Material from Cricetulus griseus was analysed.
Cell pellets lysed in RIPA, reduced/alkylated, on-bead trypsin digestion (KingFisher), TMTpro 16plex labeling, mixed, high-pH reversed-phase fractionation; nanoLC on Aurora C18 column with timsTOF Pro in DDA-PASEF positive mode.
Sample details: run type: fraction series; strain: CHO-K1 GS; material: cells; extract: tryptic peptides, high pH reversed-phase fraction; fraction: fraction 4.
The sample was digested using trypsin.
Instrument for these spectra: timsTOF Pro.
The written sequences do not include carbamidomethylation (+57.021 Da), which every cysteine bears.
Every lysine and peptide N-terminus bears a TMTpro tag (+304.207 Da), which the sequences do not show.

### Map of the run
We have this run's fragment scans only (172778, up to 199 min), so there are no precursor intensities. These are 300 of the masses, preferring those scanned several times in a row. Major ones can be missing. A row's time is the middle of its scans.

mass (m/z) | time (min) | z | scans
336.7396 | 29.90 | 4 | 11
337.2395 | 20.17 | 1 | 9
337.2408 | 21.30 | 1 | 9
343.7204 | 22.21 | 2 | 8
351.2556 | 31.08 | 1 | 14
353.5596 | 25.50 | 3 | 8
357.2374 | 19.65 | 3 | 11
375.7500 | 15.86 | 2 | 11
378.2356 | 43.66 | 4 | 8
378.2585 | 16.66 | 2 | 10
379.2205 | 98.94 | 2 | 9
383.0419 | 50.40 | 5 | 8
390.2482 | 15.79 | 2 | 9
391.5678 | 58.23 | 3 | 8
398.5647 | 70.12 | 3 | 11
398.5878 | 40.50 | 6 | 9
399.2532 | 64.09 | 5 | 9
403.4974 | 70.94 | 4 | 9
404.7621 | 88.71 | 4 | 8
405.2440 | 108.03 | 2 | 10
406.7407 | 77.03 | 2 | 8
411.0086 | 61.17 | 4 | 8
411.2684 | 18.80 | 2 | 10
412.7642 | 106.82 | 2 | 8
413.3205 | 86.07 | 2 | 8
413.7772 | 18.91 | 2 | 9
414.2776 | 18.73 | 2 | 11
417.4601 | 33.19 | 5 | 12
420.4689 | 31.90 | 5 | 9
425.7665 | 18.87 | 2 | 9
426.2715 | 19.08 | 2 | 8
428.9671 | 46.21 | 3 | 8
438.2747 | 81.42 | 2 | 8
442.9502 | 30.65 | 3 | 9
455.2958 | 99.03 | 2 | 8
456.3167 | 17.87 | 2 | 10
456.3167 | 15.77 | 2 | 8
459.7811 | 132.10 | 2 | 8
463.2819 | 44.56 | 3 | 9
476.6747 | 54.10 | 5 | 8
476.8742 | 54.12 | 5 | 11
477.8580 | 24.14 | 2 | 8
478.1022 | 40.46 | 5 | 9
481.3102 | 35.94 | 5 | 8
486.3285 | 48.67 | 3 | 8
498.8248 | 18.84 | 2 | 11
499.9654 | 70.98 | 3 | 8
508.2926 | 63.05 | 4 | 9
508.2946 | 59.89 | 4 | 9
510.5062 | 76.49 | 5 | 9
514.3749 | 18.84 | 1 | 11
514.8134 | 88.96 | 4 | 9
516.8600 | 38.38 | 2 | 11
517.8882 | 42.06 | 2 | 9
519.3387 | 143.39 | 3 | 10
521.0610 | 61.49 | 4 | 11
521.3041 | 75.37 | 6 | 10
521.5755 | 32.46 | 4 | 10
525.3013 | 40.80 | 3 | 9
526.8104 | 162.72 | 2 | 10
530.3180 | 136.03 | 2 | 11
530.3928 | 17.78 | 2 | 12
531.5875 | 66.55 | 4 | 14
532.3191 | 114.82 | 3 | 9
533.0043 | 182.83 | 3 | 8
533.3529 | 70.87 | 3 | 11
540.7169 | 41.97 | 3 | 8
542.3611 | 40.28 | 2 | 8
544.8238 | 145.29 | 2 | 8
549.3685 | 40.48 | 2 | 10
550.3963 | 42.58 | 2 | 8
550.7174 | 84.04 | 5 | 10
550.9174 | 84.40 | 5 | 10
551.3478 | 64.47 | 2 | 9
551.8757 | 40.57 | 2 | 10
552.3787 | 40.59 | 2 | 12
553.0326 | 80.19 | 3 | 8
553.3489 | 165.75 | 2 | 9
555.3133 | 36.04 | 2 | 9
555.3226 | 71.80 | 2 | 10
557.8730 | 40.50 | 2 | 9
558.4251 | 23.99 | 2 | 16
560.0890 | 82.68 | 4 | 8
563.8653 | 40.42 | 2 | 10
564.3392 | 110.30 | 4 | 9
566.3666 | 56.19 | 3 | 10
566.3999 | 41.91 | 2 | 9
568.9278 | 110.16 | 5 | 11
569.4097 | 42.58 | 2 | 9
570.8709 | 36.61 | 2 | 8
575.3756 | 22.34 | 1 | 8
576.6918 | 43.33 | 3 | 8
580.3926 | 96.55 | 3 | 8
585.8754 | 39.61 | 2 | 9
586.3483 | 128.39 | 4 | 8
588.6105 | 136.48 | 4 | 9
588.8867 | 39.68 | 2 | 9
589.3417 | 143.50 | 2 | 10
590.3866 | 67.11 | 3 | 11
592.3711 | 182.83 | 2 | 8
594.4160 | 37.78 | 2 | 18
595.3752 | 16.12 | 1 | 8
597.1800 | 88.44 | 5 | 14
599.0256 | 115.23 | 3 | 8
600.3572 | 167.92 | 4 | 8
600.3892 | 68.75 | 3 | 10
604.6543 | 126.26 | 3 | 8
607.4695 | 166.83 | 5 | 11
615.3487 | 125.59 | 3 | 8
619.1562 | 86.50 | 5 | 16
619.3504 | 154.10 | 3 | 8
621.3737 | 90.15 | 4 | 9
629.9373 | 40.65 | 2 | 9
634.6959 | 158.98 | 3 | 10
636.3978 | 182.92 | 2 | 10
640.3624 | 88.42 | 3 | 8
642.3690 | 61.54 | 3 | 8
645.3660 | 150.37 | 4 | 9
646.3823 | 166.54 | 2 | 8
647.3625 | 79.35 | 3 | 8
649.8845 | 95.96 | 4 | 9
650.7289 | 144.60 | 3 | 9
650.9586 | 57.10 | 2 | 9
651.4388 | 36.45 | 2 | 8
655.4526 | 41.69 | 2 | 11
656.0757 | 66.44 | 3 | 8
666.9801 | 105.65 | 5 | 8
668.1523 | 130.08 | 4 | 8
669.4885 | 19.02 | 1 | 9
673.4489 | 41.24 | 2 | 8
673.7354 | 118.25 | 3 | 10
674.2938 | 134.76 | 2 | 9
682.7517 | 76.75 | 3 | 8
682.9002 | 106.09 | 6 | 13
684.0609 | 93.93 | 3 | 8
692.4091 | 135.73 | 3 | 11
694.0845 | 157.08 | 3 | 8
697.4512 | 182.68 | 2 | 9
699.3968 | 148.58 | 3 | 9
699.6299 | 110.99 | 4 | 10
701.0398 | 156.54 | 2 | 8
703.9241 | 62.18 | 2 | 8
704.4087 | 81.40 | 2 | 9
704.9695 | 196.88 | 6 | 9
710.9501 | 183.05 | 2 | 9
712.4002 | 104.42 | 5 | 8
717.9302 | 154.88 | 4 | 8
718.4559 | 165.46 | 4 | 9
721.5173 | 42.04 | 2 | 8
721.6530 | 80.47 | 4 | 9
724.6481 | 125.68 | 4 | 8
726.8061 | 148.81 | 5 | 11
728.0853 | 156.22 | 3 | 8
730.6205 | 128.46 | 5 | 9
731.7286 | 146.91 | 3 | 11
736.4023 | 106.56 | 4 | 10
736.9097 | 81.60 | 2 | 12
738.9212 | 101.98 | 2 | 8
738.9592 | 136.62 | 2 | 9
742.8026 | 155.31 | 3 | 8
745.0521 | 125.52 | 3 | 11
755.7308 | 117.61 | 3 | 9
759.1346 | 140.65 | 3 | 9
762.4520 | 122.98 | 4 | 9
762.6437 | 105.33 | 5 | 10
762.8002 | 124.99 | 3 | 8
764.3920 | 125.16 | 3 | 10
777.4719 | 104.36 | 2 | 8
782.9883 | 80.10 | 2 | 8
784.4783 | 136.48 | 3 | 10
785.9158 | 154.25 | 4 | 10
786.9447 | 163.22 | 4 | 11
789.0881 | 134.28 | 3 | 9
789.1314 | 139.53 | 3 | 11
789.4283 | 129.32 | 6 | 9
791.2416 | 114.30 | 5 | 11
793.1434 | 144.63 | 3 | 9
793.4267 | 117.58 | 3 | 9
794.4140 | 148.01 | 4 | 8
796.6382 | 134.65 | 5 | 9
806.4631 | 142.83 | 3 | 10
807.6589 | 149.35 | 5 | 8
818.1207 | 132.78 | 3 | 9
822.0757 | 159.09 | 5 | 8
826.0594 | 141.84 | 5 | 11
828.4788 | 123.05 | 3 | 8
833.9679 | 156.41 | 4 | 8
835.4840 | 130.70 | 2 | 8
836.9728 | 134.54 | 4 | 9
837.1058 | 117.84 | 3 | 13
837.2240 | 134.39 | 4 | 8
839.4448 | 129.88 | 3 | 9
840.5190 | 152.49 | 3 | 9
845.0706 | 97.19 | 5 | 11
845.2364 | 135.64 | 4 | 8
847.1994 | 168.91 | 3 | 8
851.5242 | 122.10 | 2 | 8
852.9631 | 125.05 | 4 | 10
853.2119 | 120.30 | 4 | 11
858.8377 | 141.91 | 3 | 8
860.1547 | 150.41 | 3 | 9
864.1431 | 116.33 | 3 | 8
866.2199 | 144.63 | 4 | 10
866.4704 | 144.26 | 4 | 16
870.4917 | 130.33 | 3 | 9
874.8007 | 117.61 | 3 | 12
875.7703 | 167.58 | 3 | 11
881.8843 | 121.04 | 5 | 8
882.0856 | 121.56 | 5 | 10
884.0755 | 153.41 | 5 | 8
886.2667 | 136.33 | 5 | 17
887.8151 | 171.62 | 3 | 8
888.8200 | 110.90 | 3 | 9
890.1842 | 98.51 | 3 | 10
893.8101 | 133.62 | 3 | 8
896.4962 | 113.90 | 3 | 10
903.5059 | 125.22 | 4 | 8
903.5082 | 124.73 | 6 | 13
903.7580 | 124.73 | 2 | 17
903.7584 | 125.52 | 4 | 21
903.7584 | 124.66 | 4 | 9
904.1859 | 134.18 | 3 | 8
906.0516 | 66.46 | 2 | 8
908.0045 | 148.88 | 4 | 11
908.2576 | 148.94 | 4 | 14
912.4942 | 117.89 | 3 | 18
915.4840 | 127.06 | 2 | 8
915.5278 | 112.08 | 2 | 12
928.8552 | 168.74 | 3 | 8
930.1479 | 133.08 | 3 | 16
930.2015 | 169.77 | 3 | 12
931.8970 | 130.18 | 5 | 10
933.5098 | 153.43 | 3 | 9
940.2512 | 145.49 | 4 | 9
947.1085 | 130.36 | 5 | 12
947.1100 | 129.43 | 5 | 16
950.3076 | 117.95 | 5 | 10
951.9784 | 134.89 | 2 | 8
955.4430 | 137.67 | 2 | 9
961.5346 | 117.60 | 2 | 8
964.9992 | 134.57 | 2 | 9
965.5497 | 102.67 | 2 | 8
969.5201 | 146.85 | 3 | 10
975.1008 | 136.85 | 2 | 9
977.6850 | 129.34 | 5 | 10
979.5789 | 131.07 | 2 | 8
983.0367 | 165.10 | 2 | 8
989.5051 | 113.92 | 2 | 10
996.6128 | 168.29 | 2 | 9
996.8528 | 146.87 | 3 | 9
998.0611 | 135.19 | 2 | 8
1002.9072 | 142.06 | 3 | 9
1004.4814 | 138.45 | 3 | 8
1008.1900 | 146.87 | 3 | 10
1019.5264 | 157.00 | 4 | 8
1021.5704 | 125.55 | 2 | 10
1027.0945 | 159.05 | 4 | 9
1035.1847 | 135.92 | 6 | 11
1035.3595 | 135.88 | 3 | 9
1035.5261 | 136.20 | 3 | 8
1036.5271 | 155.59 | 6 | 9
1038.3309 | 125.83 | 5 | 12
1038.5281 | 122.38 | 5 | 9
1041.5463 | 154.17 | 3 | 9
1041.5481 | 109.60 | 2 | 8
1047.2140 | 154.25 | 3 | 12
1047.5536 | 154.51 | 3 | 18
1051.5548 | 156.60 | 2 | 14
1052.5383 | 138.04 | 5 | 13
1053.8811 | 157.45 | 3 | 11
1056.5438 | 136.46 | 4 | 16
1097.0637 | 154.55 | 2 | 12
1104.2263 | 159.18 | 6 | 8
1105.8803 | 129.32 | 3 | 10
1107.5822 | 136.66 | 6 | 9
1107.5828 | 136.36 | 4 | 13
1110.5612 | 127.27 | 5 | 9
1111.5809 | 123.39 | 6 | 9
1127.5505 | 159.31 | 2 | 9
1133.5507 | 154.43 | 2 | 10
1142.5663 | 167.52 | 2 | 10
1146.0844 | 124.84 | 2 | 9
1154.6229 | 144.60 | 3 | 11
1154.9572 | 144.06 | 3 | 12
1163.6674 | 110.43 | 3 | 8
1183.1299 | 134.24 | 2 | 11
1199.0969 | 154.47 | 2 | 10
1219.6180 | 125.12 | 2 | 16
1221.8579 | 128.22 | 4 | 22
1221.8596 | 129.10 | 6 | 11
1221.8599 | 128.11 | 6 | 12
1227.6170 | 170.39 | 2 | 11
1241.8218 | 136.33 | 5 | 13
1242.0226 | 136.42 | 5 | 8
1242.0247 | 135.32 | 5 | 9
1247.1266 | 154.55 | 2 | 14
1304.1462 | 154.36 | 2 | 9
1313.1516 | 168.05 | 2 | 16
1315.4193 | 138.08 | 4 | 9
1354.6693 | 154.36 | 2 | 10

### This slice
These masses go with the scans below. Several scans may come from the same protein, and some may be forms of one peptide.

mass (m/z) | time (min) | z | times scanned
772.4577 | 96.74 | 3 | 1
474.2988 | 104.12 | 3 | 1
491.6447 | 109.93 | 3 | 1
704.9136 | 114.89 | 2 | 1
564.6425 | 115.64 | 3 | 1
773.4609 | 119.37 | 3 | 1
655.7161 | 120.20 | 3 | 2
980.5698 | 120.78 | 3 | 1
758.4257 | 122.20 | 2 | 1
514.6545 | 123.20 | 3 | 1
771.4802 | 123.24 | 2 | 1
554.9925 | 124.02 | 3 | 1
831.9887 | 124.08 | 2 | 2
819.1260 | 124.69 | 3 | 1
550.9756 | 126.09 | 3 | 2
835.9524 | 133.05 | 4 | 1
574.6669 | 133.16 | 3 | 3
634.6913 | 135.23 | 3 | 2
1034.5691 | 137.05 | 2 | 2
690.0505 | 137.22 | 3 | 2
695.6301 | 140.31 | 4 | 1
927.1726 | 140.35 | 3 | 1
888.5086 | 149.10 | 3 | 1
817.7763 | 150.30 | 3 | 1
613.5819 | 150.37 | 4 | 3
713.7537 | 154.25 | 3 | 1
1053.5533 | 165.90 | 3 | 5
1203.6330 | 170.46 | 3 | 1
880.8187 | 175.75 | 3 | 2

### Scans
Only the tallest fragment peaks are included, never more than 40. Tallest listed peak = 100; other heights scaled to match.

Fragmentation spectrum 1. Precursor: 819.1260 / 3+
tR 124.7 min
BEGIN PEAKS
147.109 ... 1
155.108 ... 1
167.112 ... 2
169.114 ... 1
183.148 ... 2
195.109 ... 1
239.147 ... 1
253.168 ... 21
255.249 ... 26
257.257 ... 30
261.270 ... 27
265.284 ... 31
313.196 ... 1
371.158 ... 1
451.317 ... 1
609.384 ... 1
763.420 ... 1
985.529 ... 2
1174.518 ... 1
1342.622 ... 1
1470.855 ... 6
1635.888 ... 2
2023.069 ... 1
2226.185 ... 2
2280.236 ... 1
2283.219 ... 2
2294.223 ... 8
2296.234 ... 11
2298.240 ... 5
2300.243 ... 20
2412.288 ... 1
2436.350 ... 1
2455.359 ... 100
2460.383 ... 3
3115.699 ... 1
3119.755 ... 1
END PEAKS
Best match: CLANLRPLLDSGTMGTK
Chance of being right: 90%
Competing matches: n/a
Peak annotations: 451.32 is y1, 609.38 is y3, 763.42 is b4, 985.53 is y7, 1470.86 is b10, 2455.36 is precursor

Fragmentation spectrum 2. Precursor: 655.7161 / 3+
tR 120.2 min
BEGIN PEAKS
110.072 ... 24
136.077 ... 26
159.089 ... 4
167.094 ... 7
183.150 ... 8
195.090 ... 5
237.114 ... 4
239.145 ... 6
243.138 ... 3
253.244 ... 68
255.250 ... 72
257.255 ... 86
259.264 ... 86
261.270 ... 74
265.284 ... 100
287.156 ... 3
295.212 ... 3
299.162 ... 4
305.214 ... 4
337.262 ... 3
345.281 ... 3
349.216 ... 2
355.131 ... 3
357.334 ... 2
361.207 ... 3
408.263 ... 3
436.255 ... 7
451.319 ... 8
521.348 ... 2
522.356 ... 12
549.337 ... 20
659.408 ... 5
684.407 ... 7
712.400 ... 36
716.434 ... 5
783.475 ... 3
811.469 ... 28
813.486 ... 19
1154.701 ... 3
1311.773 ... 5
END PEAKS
Best match: MLYVPIMPGHAK
Chance of being right: 99%
Competing matches: n/a
Peak annotations: 110.07 is immonium H, 136.08 is immonium Y, 305.21 is intact tag, 408.26 is a1, 436.26 is b1, 451.32 is y1, 521.35 is a2, 522.36 is y2, 549.34 is b2, 659.41 is y3, 684.41 is a3, 712.40 is b3, 716.43 is y4, 783.48 is a4, 811.47 is b4, 813.49 is y5

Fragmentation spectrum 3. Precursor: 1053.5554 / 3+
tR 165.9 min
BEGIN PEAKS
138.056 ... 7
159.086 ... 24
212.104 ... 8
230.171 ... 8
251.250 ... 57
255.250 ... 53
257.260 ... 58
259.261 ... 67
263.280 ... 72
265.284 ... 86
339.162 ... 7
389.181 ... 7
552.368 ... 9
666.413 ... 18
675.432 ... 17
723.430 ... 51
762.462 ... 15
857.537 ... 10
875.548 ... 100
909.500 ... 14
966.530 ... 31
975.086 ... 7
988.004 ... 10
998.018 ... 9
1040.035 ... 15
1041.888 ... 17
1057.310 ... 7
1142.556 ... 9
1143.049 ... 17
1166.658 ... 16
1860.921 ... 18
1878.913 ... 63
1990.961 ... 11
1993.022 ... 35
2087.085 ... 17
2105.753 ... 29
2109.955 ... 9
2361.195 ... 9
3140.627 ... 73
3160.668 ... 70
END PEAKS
Best match: AQFETLQQLVQHYSGTWNGNTK
Chance of being right: 60%
Competing matches: n/a
Peak annotations: 552.37 is y2, 666.41 is y3, 723.43 is y4, 2361.20 is y18-H2O

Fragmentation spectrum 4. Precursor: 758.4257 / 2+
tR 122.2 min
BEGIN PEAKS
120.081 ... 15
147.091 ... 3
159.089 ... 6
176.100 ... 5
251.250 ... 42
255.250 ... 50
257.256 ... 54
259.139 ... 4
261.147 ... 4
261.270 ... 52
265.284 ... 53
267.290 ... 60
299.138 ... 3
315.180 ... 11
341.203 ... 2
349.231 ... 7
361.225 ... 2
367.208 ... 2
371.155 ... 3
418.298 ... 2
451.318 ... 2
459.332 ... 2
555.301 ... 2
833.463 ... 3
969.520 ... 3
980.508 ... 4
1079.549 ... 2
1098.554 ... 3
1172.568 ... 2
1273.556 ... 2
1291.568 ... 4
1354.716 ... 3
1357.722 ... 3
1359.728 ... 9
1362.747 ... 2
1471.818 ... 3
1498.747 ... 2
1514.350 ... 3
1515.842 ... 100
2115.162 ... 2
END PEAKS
Best match: LETGQFITFR
Chance of being right: 90%
Competing matches: n/a
Peak annotations: 120.08 is immonium F, 418.30 is b1, 833.46 is b5, 969.52 is y8, 1098.55 is y9, 1515.84 is precursor

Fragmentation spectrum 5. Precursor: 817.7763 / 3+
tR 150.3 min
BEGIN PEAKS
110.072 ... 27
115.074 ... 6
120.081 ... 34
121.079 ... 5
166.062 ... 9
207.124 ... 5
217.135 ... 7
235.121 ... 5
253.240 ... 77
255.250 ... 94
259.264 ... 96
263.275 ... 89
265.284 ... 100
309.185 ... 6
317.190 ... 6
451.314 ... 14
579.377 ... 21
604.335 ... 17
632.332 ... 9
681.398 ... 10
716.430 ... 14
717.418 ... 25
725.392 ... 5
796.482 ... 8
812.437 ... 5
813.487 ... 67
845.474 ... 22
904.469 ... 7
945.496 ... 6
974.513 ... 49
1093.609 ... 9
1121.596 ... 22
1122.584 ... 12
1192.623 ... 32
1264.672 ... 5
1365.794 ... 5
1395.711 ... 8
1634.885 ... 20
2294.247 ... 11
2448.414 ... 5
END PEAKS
Best match: GNQLQEFAAMLMPHQK
Chance of being right: 99%
Competing matches: n/a
Peak annotations: 110.07 is immonium H, 120.08 is immonium F, 451.31 is y1, 579.38 is y2, 604.34 is b3, 716.43 is y3, 717.42 is b4, 813.49 is y4, 845.47 is b5, 974.51 is b6, 1121.60 is b7, 1192.62 is b8

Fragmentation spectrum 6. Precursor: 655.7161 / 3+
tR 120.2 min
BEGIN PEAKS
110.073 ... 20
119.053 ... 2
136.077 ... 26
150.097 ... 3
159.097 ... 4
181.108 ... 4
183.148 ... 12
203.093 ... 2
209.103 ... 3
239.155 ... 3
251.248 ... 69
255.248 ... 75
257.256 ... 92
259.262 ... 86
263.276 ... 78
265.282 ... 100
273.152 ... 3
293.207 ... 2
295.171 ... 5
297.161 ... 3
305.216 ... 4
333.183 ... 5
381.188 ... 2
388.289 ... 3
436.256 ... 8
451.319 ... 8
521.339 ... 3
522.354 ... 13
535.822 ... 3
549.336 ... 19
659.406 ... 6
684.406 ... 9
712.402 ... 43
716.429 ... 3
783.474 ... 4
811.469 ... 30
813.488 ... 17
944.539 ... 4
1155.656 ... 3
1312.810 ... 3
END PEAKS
The same precursor as scan 2 and at about the same time. Shared peaks include that scan's b2, b3, b4, y1, y2, y3, y4 and y5.
Best match: MLYVPIMPGHAK
Chance of being right: 99%
Competing matches: n/a
Peak annotations: 110.07 is immonium H, 136.08 is immonium Y, 305.22 is intact tag, 436.26 is b1, 451.32 is y1, 521.34 is a2, 522.35 is y2, 549.34 is b2, 659.41 is y3, 684.41 is a3, 712.40 is b3, 716.43 is y4, 783.47 is a4, 811.47 is b4, 813.49 is y5, 944.54 is y6

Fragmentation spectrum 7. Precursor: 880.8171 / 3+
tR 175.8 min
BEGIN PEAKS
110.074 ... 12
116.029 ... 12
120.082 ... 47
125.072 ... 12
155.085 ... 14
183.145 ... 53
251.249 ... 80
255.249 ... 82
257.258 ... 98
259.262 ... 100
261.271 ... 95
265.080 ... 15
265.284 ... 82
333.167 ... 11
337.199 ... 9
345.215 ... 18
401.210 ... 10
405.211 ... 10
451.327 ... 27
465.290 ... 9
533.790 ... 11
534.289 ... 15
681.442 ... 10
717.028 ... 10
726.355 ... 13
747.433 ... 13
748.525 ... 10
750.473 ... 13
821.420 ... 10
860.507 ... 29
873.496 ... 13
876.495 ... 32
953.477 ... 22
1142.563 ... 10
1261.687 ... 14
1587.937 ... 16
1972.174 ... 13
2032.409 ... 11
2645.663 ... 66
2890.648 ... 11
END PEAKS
Best match: NCFLNLAIPIIVFTETSEVR
Chance of being right: 60%
Competing matches: n/a
Peak annotations: 120.08 is immonium F, 726.36 is b3, 821.42 is b4-H2O, 953.48 is b5

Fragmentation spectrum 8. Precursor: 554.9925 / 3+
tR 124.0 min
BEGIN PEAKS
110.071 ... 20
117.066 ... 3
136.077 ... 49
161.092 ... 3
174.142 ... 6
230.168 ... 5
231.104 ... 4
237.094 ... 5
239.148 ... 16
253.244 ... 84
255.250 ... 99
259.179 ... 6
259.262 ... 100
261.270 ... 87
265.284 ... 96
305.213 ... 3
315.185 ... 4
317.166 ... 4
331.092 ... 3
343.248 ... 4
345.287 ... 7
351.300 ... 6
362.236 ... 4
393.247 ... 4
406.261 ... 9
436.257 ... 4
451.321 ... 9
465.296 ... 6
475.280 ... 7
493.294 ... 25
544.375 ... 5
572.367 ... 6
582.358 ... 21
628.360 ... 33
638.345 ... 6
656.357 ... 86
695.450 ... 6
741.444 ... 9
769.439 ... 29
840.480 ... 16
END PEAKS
Best match: TSYIAQLMK
Chance of being right: 99%
Competing matches: n/a
Peak annotations: 136.08 is immonium Y, 305.21 is intact tag, 406.26 is b1, 451.32 is y1, 465.30 is a2, 475.28 is b2-H2O, 493.29 is b2, 582.36 is y2, 628.36 is a3, 638.35 is b3-H2O, 656.36 is b3, 695.45 is y3, 741.44 is a4, 769.44 is b4, 840.48 is b5

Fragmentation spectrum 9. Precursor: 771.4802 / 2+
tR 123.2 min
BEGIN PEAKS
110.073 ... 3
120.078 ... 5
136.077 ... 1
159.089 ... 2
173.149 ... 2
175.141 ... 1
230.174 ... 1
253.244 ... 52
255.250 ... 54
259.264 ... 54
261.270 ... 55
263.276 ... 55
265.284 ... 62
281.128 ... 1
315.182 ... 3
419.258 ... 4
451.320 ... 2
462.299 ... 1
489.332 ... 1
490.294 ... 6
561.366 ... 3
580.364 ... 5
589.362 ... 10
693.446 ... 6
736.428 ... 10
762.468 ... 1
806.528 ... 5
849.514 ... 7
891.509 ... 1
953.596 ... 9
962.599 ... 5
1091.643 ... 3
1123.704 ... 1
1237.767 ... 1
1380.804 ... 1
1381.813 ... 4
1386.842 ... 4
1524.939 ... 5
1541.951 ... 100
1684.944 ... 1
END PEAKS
Best match: NAVFLLEK
Chance of being right: 99%
Competing matches: n/a
Peak annotations: 419.26 is b1, 451.32 is y1, 462.30 is a2, 490.29 is b2, 561.37 is a3, 580.36 is y2, 589.36 is b3, 693.45 is y3, 736.43 is b4, 762.47 is precursor-H2O^2, 806.53 is y4, 849.51 is b5, 953.60 is y5, 962.60 is b6, 1091.64 is b7, 1123.70 is y7, 1541.95 is precursor

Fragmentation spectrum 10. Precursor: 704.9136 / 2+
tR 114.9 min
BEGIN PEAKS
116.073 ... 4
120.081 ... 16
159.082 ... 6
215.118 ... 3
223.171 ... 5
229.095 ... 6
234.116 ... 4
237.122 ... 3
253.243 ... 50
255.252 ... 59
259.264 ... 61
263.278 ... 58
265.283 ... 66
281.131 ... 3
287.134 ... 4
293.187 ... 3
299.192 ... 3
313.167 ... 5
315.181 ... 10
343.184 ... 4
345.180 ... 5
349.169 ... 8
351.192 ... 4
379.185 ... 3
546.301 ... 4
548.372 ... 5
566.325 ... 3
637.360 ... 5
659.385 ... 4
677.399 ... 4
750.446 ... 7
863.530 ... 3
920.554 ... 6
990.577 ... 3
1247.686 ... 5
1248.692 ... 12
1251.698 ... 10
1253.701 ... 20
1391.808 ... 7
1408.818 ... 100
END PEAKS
Best match: NFALLGVGTGR
Chance of being right: 90%
Competing matches: n/a
Peak annotations: 120.08 is immonium F, 315.18 is y3-H2O, 546.30 is y6, 566.33 is b2, 637.36 is b3, 659.39 is y7, 750.45 is b4, 863.53 is b5, 920.55 is b6, 990.58 is y10, 1408.82 is precursor

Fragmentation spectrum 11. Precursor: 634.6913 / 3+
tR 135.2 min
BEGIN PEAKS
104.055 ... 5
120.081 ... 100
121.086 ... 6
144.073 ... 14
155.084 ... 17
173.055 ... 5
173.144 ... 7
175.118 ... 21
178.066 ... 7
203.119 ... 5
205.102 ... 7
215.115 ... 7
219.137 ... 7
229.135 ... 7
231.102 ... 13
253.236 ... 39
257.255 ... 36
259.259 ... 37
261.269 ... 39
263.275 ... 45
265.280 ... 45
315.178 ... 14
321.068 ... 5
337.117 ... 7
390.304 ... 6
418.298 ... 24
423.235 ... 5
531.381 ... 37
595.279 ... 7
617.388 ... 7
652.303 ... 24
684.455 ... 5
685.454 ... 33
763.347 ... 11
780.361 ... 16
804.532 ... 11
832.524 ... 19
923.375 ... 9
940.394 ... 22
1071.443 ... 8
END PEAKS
Best match: ALQLLHCFPLETR
Chance of being right: 55%
Competing matches: n/a
Peak annotations: 120.08 is immonium F, 121.09 is immonium F 13C, 175.12 is y1, 617.39 is b3
Apparently also in the isolation window: IIPGFMCQGGDFTR (3+), giving 423.24 is y3, 531.38 is b2, 595.28 is y5, 652.30 is y6, 685.45 is b4, 780.36 is y7, 832.52 is b5, 940.39 is y8

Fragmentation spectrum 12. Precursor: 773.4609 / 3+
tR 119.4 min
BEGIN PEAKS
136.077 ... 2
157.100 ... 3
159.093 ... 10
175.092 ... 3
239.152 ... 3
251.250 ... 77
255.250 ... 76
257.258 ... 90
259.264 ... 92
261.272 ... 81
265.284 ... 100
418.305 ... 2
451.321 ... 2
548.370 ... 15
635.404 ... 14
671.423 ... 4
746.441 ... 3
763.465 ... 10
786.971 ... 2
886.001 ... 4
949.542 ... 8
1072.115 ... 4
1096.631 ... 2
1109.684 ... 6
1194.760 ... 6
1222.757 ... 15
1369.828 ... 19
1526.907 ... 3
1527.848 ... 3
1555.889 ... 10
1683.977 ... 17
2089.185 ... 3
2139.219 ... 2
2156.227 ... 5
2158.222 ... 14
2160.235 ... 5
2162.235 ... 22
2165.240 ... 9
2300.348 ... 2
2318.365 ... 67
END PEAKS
Best match: LKDGSLFWQSPK
Chance of being right: 99%
Competing matches: n/a
Peak annotations: 159.09 is immonium W, 418.31 is b1, 451.32 is y1, 548.37 is y2, 635.40 is y3, 746.44 is y4-NH3, 763.47 is y4, 886.00 is b10^2, 949.54 is y5, 1096.63 is y6, 1109.68 is b5, 1222.76 is b6, 1369.83 is b7, 1555.89 is b8, 1683.98 is b9, 2318.37 is precursor

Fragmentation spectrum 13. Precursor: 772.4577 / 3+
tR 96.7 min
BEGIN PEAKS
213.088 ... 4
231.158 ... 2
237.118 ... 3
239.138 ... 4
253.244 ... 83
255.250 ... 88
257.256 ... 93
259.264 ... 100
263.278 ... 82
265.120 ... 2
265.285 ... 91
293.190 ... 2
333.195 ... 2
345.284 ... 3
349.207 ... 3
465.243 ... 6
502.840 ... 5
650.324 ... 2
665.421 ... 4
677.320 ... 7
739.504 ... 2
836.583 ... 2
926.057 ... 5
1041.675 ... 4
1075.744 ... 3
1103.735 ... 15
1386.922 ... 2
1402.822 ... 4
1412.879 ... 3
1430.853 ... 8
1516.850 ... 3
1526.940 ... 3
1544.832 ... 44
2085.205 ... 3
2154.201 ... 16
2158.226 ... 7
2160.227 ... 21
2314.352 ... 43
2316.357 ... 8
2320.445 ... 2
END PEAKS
Best match: CPDIATQLAGTKK
Chance of being right: 90%
Competing matches: n/a
Peak annotations: 465.24 is b1, 677.32 is b3, 926.06 is y12^2, 1041.68 is y4

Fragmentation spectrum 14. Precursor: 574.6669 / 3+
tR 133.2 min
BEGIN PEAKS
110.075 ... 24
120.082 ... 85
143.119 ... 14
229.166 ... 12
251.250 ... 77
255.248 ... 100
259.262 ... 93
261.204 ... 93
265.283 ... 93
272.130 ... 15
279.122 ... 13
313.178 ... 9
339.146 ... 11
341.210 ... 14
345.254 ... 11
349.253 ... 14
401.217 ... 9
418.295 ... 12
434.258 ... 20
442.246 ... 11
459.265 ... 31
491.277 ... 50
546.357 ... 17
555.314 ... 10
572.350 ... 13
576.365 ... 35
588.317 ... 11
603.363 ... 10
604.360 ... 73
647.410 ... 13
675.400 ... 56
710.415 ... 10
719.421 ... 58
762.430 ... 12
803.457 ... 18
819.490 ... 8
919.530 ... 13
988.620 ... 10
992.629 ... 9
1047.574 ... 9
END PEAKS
Best match: EGIAQTVFLGLNR
Chance of being right: 99%
Competing matches: n/a
Peak annotations: 120.08 is immonium F, 272.13 is y2-NH3, 434.26 is b1, 442.25 is y4-NH3, 459.27 is y4, 491.28 is b2, 555.31 is y5-NH3, 572.35 is y5, 576.37 is a3, 604.36 is b3, 675.40 is b4, 719.42 is y6, 803.46 is b5, 919.53 is y8, 1047.57 is y9

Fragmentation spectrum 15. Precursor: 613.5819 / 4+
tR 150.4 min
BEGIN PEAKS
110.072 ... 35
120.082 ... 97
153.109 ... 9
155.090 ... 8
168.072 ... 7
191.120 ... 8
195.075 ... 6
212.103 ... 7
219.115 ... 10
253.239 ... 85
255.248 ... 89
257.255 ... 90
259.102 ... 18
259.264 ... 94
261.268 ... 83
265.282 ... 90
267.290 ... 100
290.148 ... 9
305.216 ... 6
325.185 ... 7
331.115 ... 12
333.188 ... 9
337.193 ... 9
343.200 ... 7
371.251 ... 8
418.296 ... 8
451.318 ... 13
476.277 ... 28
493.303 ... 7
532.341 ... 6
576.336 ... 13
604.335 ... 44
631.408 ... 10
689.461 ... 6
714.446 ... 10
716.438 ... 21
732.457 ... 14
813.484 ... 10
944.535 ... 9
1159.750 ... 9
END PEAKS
Same neutral mass as scan 5, in a different charge state and at about the same time. The peaks in common include that scan's b3, y1, y3 and y4.
Best match: GNQLQEFAAMLMPHQK
Chance of being right: 90%
Competing matches: n/a
Peak annotations: 110.07 is immonium H, 120.08 is immonium F, 290.15 is internal-FAA, 305.22 is intact tag, 451.32 is y1, 476.28 is b2, 576.34 is a3, 604.34 is b3, 716.44 is y3, 813.48 is y4, 944.54 is y5

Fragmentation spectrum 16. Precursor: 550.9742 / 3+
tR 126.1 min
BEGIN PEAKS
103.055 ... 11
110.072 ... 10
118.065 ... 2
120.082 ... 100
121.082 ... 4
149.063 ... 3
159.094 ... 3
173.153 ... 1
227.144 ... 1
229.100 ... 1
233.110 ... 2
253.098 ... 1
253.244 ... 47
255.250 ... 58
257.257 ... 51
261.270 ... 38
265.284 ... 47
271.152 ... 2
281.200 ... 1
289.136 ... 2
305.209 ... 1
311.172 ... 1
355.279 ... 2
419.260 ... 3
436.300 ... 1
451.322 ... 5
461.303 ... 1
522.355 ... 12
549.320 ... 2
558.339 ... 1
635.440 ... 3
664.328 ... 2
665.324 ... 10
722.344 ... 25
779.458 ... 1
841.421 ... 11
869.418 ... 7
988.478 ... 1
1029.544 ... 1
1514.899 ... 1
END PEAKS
Best match: NMDGFFIAK
Chance of being right: 99%
Competing matches: n/a
Peak annotations: 120.08 is immonium F, 419.26 is b1, 451.32 is y1, 522.36 is y2, 635.44 is y3, 665.32 is b3, 722.34 is b4, 841.42 is a5, 869.42 is b5

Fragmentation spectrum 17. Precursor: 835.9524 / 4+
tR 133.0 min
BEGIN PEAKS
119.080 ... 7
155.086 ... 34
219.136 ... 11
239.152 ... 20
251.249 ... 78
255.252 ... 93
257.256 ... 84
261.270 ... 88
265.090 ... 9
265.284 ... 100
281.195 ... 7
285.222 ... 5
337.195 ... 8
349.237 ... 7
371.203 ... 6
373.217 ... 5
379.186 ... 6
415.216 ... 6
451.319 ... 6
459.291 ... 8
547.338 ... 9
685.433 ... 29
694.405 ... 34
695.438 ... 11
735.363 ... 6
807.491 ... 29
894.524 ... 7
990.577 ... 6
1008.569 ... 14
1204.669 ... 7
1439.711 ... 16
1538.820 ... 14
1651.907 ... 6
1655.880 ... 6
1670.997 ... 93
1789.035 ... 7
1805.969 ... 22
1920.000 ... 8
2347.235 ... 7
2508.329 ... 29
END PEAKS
Best match: EIFISNITQANPGIVTCLENHPHK
Chance of being right: 99%
Competing matches: n/a
Peak annotations: 451.32 is y1, 547.34 is b2, 685.43 is y3, 694.41 is b3, 807.49 is b4, 894.52 is b5, 990.58 is b6-H2O, 1008.57 is b6, 1204.67 is b8-H2O, 1439.71 is y9, 1538.82 is y10, 1651.91 is y11, 1805.97 is y13, 1920.00 is y14

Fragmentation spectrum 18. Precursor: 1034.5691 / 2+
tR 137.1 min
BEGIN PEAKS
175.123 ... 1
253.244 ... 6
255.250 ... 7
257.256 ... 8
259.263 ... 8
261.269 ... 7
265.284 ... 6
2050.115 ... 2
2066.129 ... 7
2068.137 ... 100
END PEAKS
Best match: QIEINTISASFGGLASR
Chance of being right: 60%
Competing matches: n/a
Peak annotations: 2068.14 is precursor

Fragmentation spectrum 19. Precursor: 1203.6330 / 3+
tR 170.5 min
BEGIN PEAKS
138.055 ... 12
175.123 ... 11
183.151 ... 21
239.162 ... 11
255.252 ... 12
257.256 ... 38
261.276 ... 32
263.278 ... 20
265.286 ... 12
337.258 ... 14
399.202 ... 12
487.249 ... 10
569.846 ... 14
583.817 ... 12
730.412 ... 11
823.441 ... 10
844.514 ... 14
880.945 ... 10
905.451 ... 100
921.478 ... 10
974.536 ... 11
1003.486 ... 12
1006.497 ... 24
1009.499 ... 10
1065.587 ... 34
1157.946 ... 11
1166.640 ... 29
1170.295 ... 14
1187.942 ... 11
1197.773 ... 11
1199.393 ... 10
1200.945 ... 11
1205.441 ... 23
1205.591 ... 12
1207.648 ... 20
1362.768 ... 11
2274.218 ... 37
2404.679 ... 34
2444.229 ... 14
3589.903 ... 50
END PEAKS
Best match: LEAFTQATPVPLEFVQQAQSLTPQDYNLR
Chance of being right: 60%
Competing matches: n/a
Peak annotations: 880.95 is y15^2, 905.45 is y7, 1006.50 is y8, 1065.59 is b7, 1166.64 is b8, 1362.77 is b10

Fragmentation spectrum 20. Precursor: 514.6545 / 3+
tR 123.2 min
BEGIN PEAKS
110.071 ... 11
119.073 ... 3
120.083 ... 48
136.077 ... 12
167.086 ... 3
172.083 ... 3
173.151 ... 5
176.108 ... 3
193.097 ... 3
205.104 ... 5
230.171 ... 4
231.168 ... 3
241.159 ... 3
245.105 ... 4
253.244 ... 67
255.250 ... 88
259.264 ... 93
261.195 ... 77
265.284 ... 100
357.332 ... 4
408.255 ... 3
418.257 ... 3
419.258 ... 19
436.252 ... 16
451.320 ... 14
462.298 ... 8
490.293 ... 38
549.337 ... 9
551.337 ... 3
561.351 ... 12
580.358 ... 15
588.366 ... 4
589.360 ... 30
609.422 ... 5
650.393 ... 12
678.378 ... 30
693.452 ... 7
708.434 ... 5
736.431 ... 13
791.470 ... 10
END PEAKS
The same neutral mass as scan 9, in a different charge state and at about the same time. Shared peaks include that scan's b1, b2, b3, b4, y1, y2 and y3.
Best match: NAVFLLEK
Chance of being right: 99%
Competing matches: n/a
Peak annotations: 120.08 is immonium F, 419.26 is b1, 451.32 is y1, 462.30 is a2, 490.29 is b2, 580.36 is y2, 589.36 is b3, 693.45 is y3, 708.43 is a4, 736.43 is b4

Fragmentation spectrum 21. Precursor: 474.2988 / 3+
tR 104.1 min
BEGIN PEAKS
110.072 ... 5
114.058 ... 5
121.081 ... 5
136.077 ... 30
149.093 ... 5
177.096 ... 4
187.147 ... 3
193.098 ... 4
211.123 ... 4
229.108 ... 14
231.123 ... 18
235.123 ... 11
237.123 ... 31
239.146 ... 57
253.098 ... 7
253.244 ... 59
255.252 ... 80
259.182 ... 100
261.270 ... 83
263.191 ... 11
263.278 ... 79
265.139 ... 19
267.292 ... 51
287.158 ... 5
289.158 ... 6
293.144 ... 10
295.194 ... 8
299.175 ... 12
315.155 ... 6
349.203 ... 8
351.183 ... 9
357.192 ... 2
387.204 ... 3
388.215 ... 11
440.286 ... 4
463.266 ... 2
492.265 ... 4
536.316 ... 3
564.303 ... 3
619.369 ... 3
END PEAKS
Best match: no confident match

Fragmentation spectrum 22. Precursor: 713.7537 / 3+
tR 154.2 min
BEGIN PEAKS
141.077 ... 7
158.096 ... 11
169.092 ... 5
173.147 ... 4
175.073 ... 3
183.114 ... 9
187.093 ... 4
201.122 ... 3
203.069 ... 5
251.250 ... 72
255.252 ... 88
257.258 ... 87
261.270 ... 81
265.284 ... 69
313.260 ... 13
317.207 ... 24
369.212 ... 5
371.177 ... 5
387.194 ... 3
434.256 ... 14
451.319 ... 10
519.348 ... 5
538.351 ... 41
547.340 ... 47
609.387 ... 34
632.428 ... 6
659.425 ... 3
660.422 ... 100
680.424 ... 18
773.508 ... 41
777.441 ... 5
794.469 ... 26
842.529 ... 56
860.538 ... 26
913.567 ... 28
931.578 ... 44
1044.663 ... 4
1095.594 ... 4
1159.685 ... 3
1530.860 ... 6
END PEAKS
Best match: ELLLSAIDSVNAASK
Chance of being right: 99%
Competing matches: n/a
Peak annotations: 183.11 is internal-LS-H2O, 201.12 is internal-LS, 434.26 is b1, 451.32 is y1, 519.35 is a2, 538.35 is y2, 547.34 is b2, 609.39 is y3, 632.43 is a3, 660.42 is b3, 680.42 is y4, 773.51 is b4, 777.44 is y5-NH3, 794.47 is y5, 842.53 is b5-H2O, 860.54 is b5, 913.57 is b6-H2O, 931.58 is b6, 1044.66 is b7, 1095.59 is y8, 1159.69 is b8, 1530.86 is b12

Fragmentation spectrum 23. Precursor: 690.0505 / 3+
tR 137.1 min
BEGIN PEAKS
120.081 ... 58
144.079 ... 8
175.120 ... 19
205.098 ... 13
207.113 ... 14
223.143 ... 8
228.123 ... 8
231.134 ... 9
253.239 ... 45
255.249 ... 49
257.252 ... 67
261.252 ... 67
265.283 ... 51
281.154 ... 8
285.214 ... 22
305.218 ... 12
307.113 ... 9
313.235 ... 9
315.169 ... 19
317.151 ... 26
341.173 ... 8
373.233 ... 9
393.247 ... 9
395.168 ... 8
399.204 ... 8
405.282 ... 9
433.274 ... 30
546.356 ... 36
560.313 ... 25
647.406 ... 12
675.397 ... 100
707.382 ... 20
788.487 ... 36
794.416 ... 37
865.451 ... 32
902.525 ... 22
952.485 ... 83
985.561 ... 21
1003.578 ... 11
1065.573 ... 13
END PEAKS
Best match: QIEINTISASFGGLASR
Chance of being right: 99%
Competing matches: n/a
Peak annotations: 120.08 is immonium F, 175.12 is y1, 205.10 is internal-FG, 405.28 is a1, 433.27 is b1, 546.36 is b2, 560.31 is y6, 647.41 is a3, 675.40 is b3, 707.38 is y7, 788.49 is b4, 794.42 is y8, 865.45 is y9, 902.53 is b5, 952.49 is y10, 985.56 is b6-H2O, 1003.58 is b6, 1065.57 is y11

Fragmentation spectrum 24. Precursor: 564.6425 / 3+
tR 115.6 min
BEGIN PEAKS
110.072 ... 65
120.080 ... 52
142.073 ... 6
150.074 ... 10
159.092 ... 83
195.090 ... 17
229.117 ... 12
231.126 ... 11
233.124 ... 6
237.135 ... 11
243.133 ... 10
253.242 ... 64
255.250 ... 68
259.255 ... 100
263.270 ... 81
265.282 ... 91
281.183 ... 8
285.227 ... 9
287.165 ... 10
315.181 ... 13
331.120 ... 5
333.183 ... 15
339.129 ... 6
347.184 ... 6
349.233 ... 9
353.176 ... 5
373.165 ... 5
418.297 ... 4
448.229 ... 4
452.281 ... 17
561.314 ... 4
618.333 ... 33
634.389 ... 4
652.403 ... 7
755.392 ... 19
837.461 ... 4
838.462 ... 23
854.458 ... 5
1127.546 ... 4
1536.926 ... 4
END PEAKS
Best match: FISADVHGIWSR
Chance of being right: 99%
Competing matches: n/a
Peak annotations: 110.07 is immonium H, 120.08 is immonium F, 159.09 is immonium W, 448.23 is y3, 452.28 is b1, 561.31 is y4, 618.33 is y5, 634.39 is b3-H2O, 652.40 is b3, 755.39 is y6, 838.46 is b5, 854.46 is y7, 1127.55 is y10

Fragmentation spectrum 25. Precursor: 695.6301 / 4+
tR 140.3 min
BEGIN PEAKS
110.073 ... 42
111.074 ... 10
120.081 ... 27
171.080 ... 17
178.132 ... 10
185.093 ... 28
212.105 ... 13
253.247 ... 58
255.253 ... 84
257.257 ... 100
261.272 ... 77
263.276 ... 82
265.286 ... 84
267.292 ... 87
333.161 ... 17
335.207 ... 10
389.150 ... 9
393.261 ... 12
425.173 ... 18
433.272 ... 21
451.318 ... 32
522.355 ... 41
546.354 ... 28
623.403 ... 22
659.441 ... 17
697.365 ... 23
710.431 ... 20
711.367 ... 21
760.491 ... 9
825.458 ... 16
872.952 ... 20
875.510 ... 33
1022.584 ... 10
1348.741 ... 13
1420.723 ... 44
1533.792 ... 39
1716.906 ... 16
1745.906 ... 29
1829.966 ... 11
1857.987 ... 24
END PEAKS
Best match: QLLTDFCTHLPNLPDSTAK
Chance of being right: 99%
Competing matches: n/a
Peak annotations: 110.07 is immonium H, 120.08 is immonium F, 433.27 is b1, 451.32 is y1, 522.36 is y2, 546.35 is b2, 623.40 is y3, 659.44 is b3, 710.43 is y4, 760.49 is b4, 825.46 is y5, 872.95 is b12^2, 875.51 is b5, 1022.58 is b6, 1420.72 is b9, 1533.79 is b10, 1857.99 is b13

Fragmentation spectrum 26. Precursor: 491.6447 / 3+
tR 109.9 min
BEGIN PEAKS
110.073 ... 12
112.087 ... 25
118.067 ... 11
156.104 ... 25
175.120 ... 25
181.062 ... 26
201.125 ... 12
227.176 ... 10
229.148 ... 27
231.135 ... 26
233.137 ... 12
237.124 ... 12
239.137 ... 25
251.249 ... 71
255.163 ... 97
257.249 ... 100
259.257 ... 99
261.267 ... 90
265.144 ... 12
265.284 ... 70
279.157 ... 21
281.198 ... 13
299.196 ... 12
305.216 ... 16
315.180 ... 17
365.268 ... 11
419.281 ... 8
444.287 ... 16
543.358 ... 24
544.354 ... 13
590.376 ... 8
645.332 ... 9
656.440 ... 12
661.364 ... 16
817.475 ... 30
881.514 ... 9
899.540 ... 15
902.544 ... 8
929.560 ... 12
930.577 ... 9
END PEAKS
Best match: RIQDIVGVLR
Chance of being right: 90%
Competing matches: n/a
Peak annotations: 112.09 is immonium R-NH3, 175.12 is y1, 444.29 is y4, 543.36 is y5, 656.44 is y6, 817.48 is b4, 881.51 is y8-H2O, 899.54 is y8, 930.58 is b5

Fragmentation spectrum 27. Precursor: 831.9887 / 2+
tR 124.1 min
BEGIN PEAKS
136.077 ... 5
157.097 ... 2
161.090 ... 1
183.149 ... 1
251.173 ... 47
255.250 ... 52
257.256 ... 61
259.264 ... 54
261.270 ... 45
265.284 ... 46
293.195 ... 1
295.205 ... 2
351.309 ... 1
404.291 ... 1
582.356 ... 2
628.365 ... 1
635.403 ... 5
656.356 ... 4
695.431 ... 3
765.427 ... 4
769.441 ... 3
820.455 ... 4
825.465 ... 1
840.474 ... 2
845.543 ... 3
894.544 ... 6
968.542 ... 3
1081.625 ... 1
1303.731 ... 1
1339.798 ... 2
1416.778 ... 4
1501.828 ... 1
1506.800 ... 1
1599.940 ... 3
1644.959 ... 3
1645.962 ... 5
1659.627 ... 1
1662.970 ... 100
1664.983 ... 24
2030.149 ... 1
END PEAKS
Same neutral mass as scan 8, at another charge and at about the same time. The peaks in common include scan 8's b3, b4, b5 and y2.
Best match: TSYIAQLMK
Chance of being right: 90%
Competing matches: n/a
Peak annotations: 136.08 is immonium Y, 582.36 is y2, 628.37 is a3, 656.36 is b3, 695.43 is y3, 769.44 is b4, 840.47 is b5, 894.54 is y5, 968.54 is b6, 1081.63 is b7, 1662.97 is precursor

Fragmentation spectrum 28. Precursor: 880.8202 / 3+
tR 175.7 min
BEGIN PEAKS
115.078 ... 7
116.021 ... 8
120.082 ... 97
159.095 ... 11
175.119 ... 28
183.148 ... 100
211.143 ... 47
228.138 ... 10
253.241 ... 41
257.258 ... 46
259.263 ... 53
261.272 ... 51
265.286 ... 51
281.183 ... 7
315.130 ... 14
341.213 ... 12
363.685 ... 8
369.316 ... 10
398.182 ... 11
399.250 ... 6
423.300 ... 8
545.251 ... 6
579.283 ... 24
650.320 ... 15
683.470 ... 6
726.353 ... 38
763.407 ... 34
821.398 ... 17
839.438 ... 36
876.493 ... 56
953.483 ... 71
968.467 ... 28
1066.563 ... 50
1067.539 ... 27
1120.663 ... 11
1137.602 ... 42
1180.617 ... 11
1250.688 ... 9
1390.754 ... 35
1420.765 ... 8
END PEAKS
Best match: NCFLNLAIPIIVFTETSEVR
Chance of being right: 99%
Competing matches: n/a
Peak annotations: 120.08 is immonium F, 175.12 is y1, 183.15 is internal-IP-CO, 211.14 is internal-IP, 579.28 is b2, 726.35 is b3, 821.40 is y7, 839.44 is b4, 953.48 is b5, 968.47 is y8, 1066.56 is b6, 1067.54 is y9, 1137.60 is b7, 1180.62 is y10, 1250.69 is b8, 1390.75 is y12

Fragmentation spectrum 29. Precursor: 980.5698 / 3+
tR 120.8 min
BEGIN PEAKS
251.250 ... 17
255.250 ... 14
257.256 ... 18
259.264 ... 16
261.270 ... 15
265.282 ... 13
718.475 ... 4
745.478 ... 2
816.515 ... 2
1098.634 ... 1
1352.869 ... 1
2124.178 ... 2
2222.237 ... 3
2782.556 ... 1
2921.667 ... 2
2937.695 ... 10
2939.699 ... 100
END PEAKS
Best match: VLLDAPCSGTGVISKDPAVK
Chance of being right: 60%
Competing matches: n/a
Peak annotations: 718.48 is y4, 745.48 is b4, 816.52 is b5, 2222.24 is b16, 2939.70 is precursor

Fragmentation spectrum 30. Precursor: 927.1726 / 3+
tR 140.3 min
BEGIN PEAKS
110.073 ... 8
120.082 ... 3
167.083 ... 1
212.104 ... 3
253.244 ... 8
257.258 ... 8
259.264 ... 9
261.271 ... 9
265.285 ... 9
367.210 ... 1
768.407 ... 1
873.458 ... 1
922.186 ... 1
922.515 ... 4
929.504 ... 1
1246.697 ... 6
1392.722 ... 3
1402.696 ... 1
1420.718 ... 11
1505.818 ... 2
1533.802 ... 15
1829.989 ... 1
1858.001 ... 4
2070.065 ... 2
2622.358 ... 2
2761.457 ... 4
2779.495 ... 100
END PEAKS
The same neutral mass as scan 25, in a different charge state and at about the same time. Shared peaks include scan 25's b9, b10 and b13.
Best match: QLLTDFCTHLPNLPDSTAK
Chance of being right: 60%
Competing matches: n/a
Peak annotations: 110.07 is immonium H, 120.08 is immonium F, 922.52 is y6, 929.50 is b13^2, 1246.70 is y9, 1392.72 is a9, 1402.70 is b9-H2O, 1420.72 is b9, 1505.82 is a10, 1533.80 is b10, 1829.99 is a13, 1858.00 is b13, 2070.07 is b15, 2779.50 is precursor

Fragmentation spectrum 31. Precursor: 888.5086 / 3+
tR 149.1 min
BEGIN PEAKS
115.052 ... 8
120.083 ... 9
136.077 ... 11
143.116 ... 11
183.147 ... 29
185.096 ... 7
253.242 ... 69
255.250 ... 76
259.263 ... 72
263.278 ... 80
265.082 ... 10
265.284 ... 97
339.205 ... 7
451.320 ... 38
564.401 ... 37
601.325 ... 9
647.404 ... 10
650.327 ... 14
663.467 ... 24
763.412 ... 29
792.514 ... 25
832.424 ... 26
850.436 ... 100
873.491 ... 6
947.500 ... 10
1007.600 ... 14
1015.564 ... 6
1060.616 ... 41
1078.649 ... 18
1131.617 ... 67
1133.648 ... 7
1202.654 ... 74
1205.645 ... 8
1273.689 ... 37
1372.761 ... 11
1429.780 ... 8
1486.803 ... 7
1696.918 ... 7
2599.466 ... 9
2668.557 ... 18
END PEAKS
Best match: QGCLSPLAAAVGGVASQEVLK
Chance of being right: 99%
Competing matches: n/a
Peak annotations: 115.05 is internal-GG, 451.32 is y1, 564.40 is y2, 650.33 is b3, 663.47 is y3, 763.41 is b4, 792.51 is y4, 832.42 is b5-H2O, 850.44 is b5, 947.50 is b6, 1007.60 is y6, 1078.65 is y7, 1131.62 is b8, 1202.65 is b9, 1273.69 is b10, 1372.76 is b11, 1429.78 is b12, 1486.80 is b13

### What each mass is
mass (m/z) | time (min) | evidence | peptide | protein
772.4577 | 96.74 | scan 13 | CPDIATQLAGTKK | Gss
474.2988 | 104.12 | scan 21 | not assigned | -
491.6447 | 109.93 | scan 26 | RIQDIVGVLR | Nop2
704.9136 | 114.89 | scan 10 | NFALLGVGTGR | Uba6
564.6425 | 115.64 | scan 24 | FISADVHGIWSR | Uba6
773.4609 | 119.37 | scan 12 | LKDGSLFWQSPK | Uba6
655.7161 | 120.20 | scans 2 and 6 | MLYVPIMPGHAK | Uba6
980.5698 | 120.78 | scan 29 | VLLDAPCSGTGVISKDPAVK (uncertain) | Nop2, if the peptide is right
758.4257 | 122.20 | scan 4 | LETGQFITFR | Uba6
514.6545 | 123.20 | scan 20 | NAVFLLEK | Uba6
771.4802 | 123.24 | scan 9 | NAVFLLEK | Uba6
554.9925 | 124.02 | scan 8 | TSYIAQLMK | Nop2
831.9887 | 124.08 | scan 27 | TSYIAQLMK | Nop2
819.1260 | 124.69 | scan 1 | CLANLRPLLDSGTMGTK | Uba6
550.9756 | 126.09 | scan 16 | NMDGFFIAK | Nop2
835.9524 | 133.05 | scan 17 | EIFISNITQANPGIVTCLENHPHK | Uba6
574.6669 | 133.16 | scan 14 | EGIAQTVFLGLNR | Gss
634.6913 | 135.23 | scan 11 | ALQLLHCFPLETR (uncertain) | Uba6, if the peptide is right
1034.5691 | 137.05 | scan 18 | QIEINTISASFGGLASR (uncertain) | Gss, if the peptide is right
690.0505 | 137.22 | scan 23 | QIEINTISASFGGLASR | Gss
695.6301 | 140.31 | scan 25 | QLLTDFCTHLPNLPDSTAK | Cops4
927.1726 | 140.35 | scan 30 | QLLTDFCTHLPNLPDSTAK (uncertain) | Cops4, if the peptide is right
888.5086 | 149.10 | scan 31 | QGCLSPLAAAVGGVASQEVLK | Uba6
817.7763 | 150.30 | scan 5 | GNQLQEFAAMLMPHQK | Cops4
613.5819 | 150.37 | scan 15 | GNQLQEFAAMLMPHQK | Cops4
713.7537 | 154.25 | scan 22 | ELLLSAIDSVNAASK | Nop2
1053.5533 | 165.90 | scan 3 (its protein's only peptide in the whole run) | AQFETLQQLVQHYSGTWNGNTK (uncertain) | Fyn, if the peptide is right (rests on one peptide)
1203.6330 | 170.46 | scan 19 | LEAFTQATPVPLEFVQQAQSLTPQDYNLR (uncertain) | Prrc1, if the peptide is right
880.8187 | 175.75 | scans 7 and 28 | NCFLNLAIPIIVFTETSEVR | Uba6

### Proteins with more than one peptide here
- Scans 1, 2, 4, 6, 9, 10, 12, 17, 20, 24, 28 and 31: 10 peptides of Ubiquitin-like modifier-activating enzyme 6 (Uba6, A0A8C2LMY7). These scans cover residues 183-194, 215-248, 384-404, 478-488, 581-597, 728-739, 823-830, 923-942 and 992-1003 of its 1053 residues. Scans 7 and 11 may belong here too.
- Scans 5, 15 and 25: 2 peptides of COP9 signalosome complex subunit 4 (Cops4, G3IA32). These scans cover residues 64-82 and 275-290 of its 406 residues. Scan 30 may belong here too.
- Scans 8, 16, 22, 26 and 27: 4 peptides of Nucleolar protein 1 (Nop2, G3GUM9). These scans cover residues 224-233, 381-389, 475-489 and 557-565 of its 790 residues. Scan 29 may belong here too.
- Scans 13, 14 and 23: 3 peptides of Glutathione synthetase (Gss, G3HAP7). These scans cover residues 113-125, 142-158 and 294-306 of its 474 residues. Scan 18 may belong here too.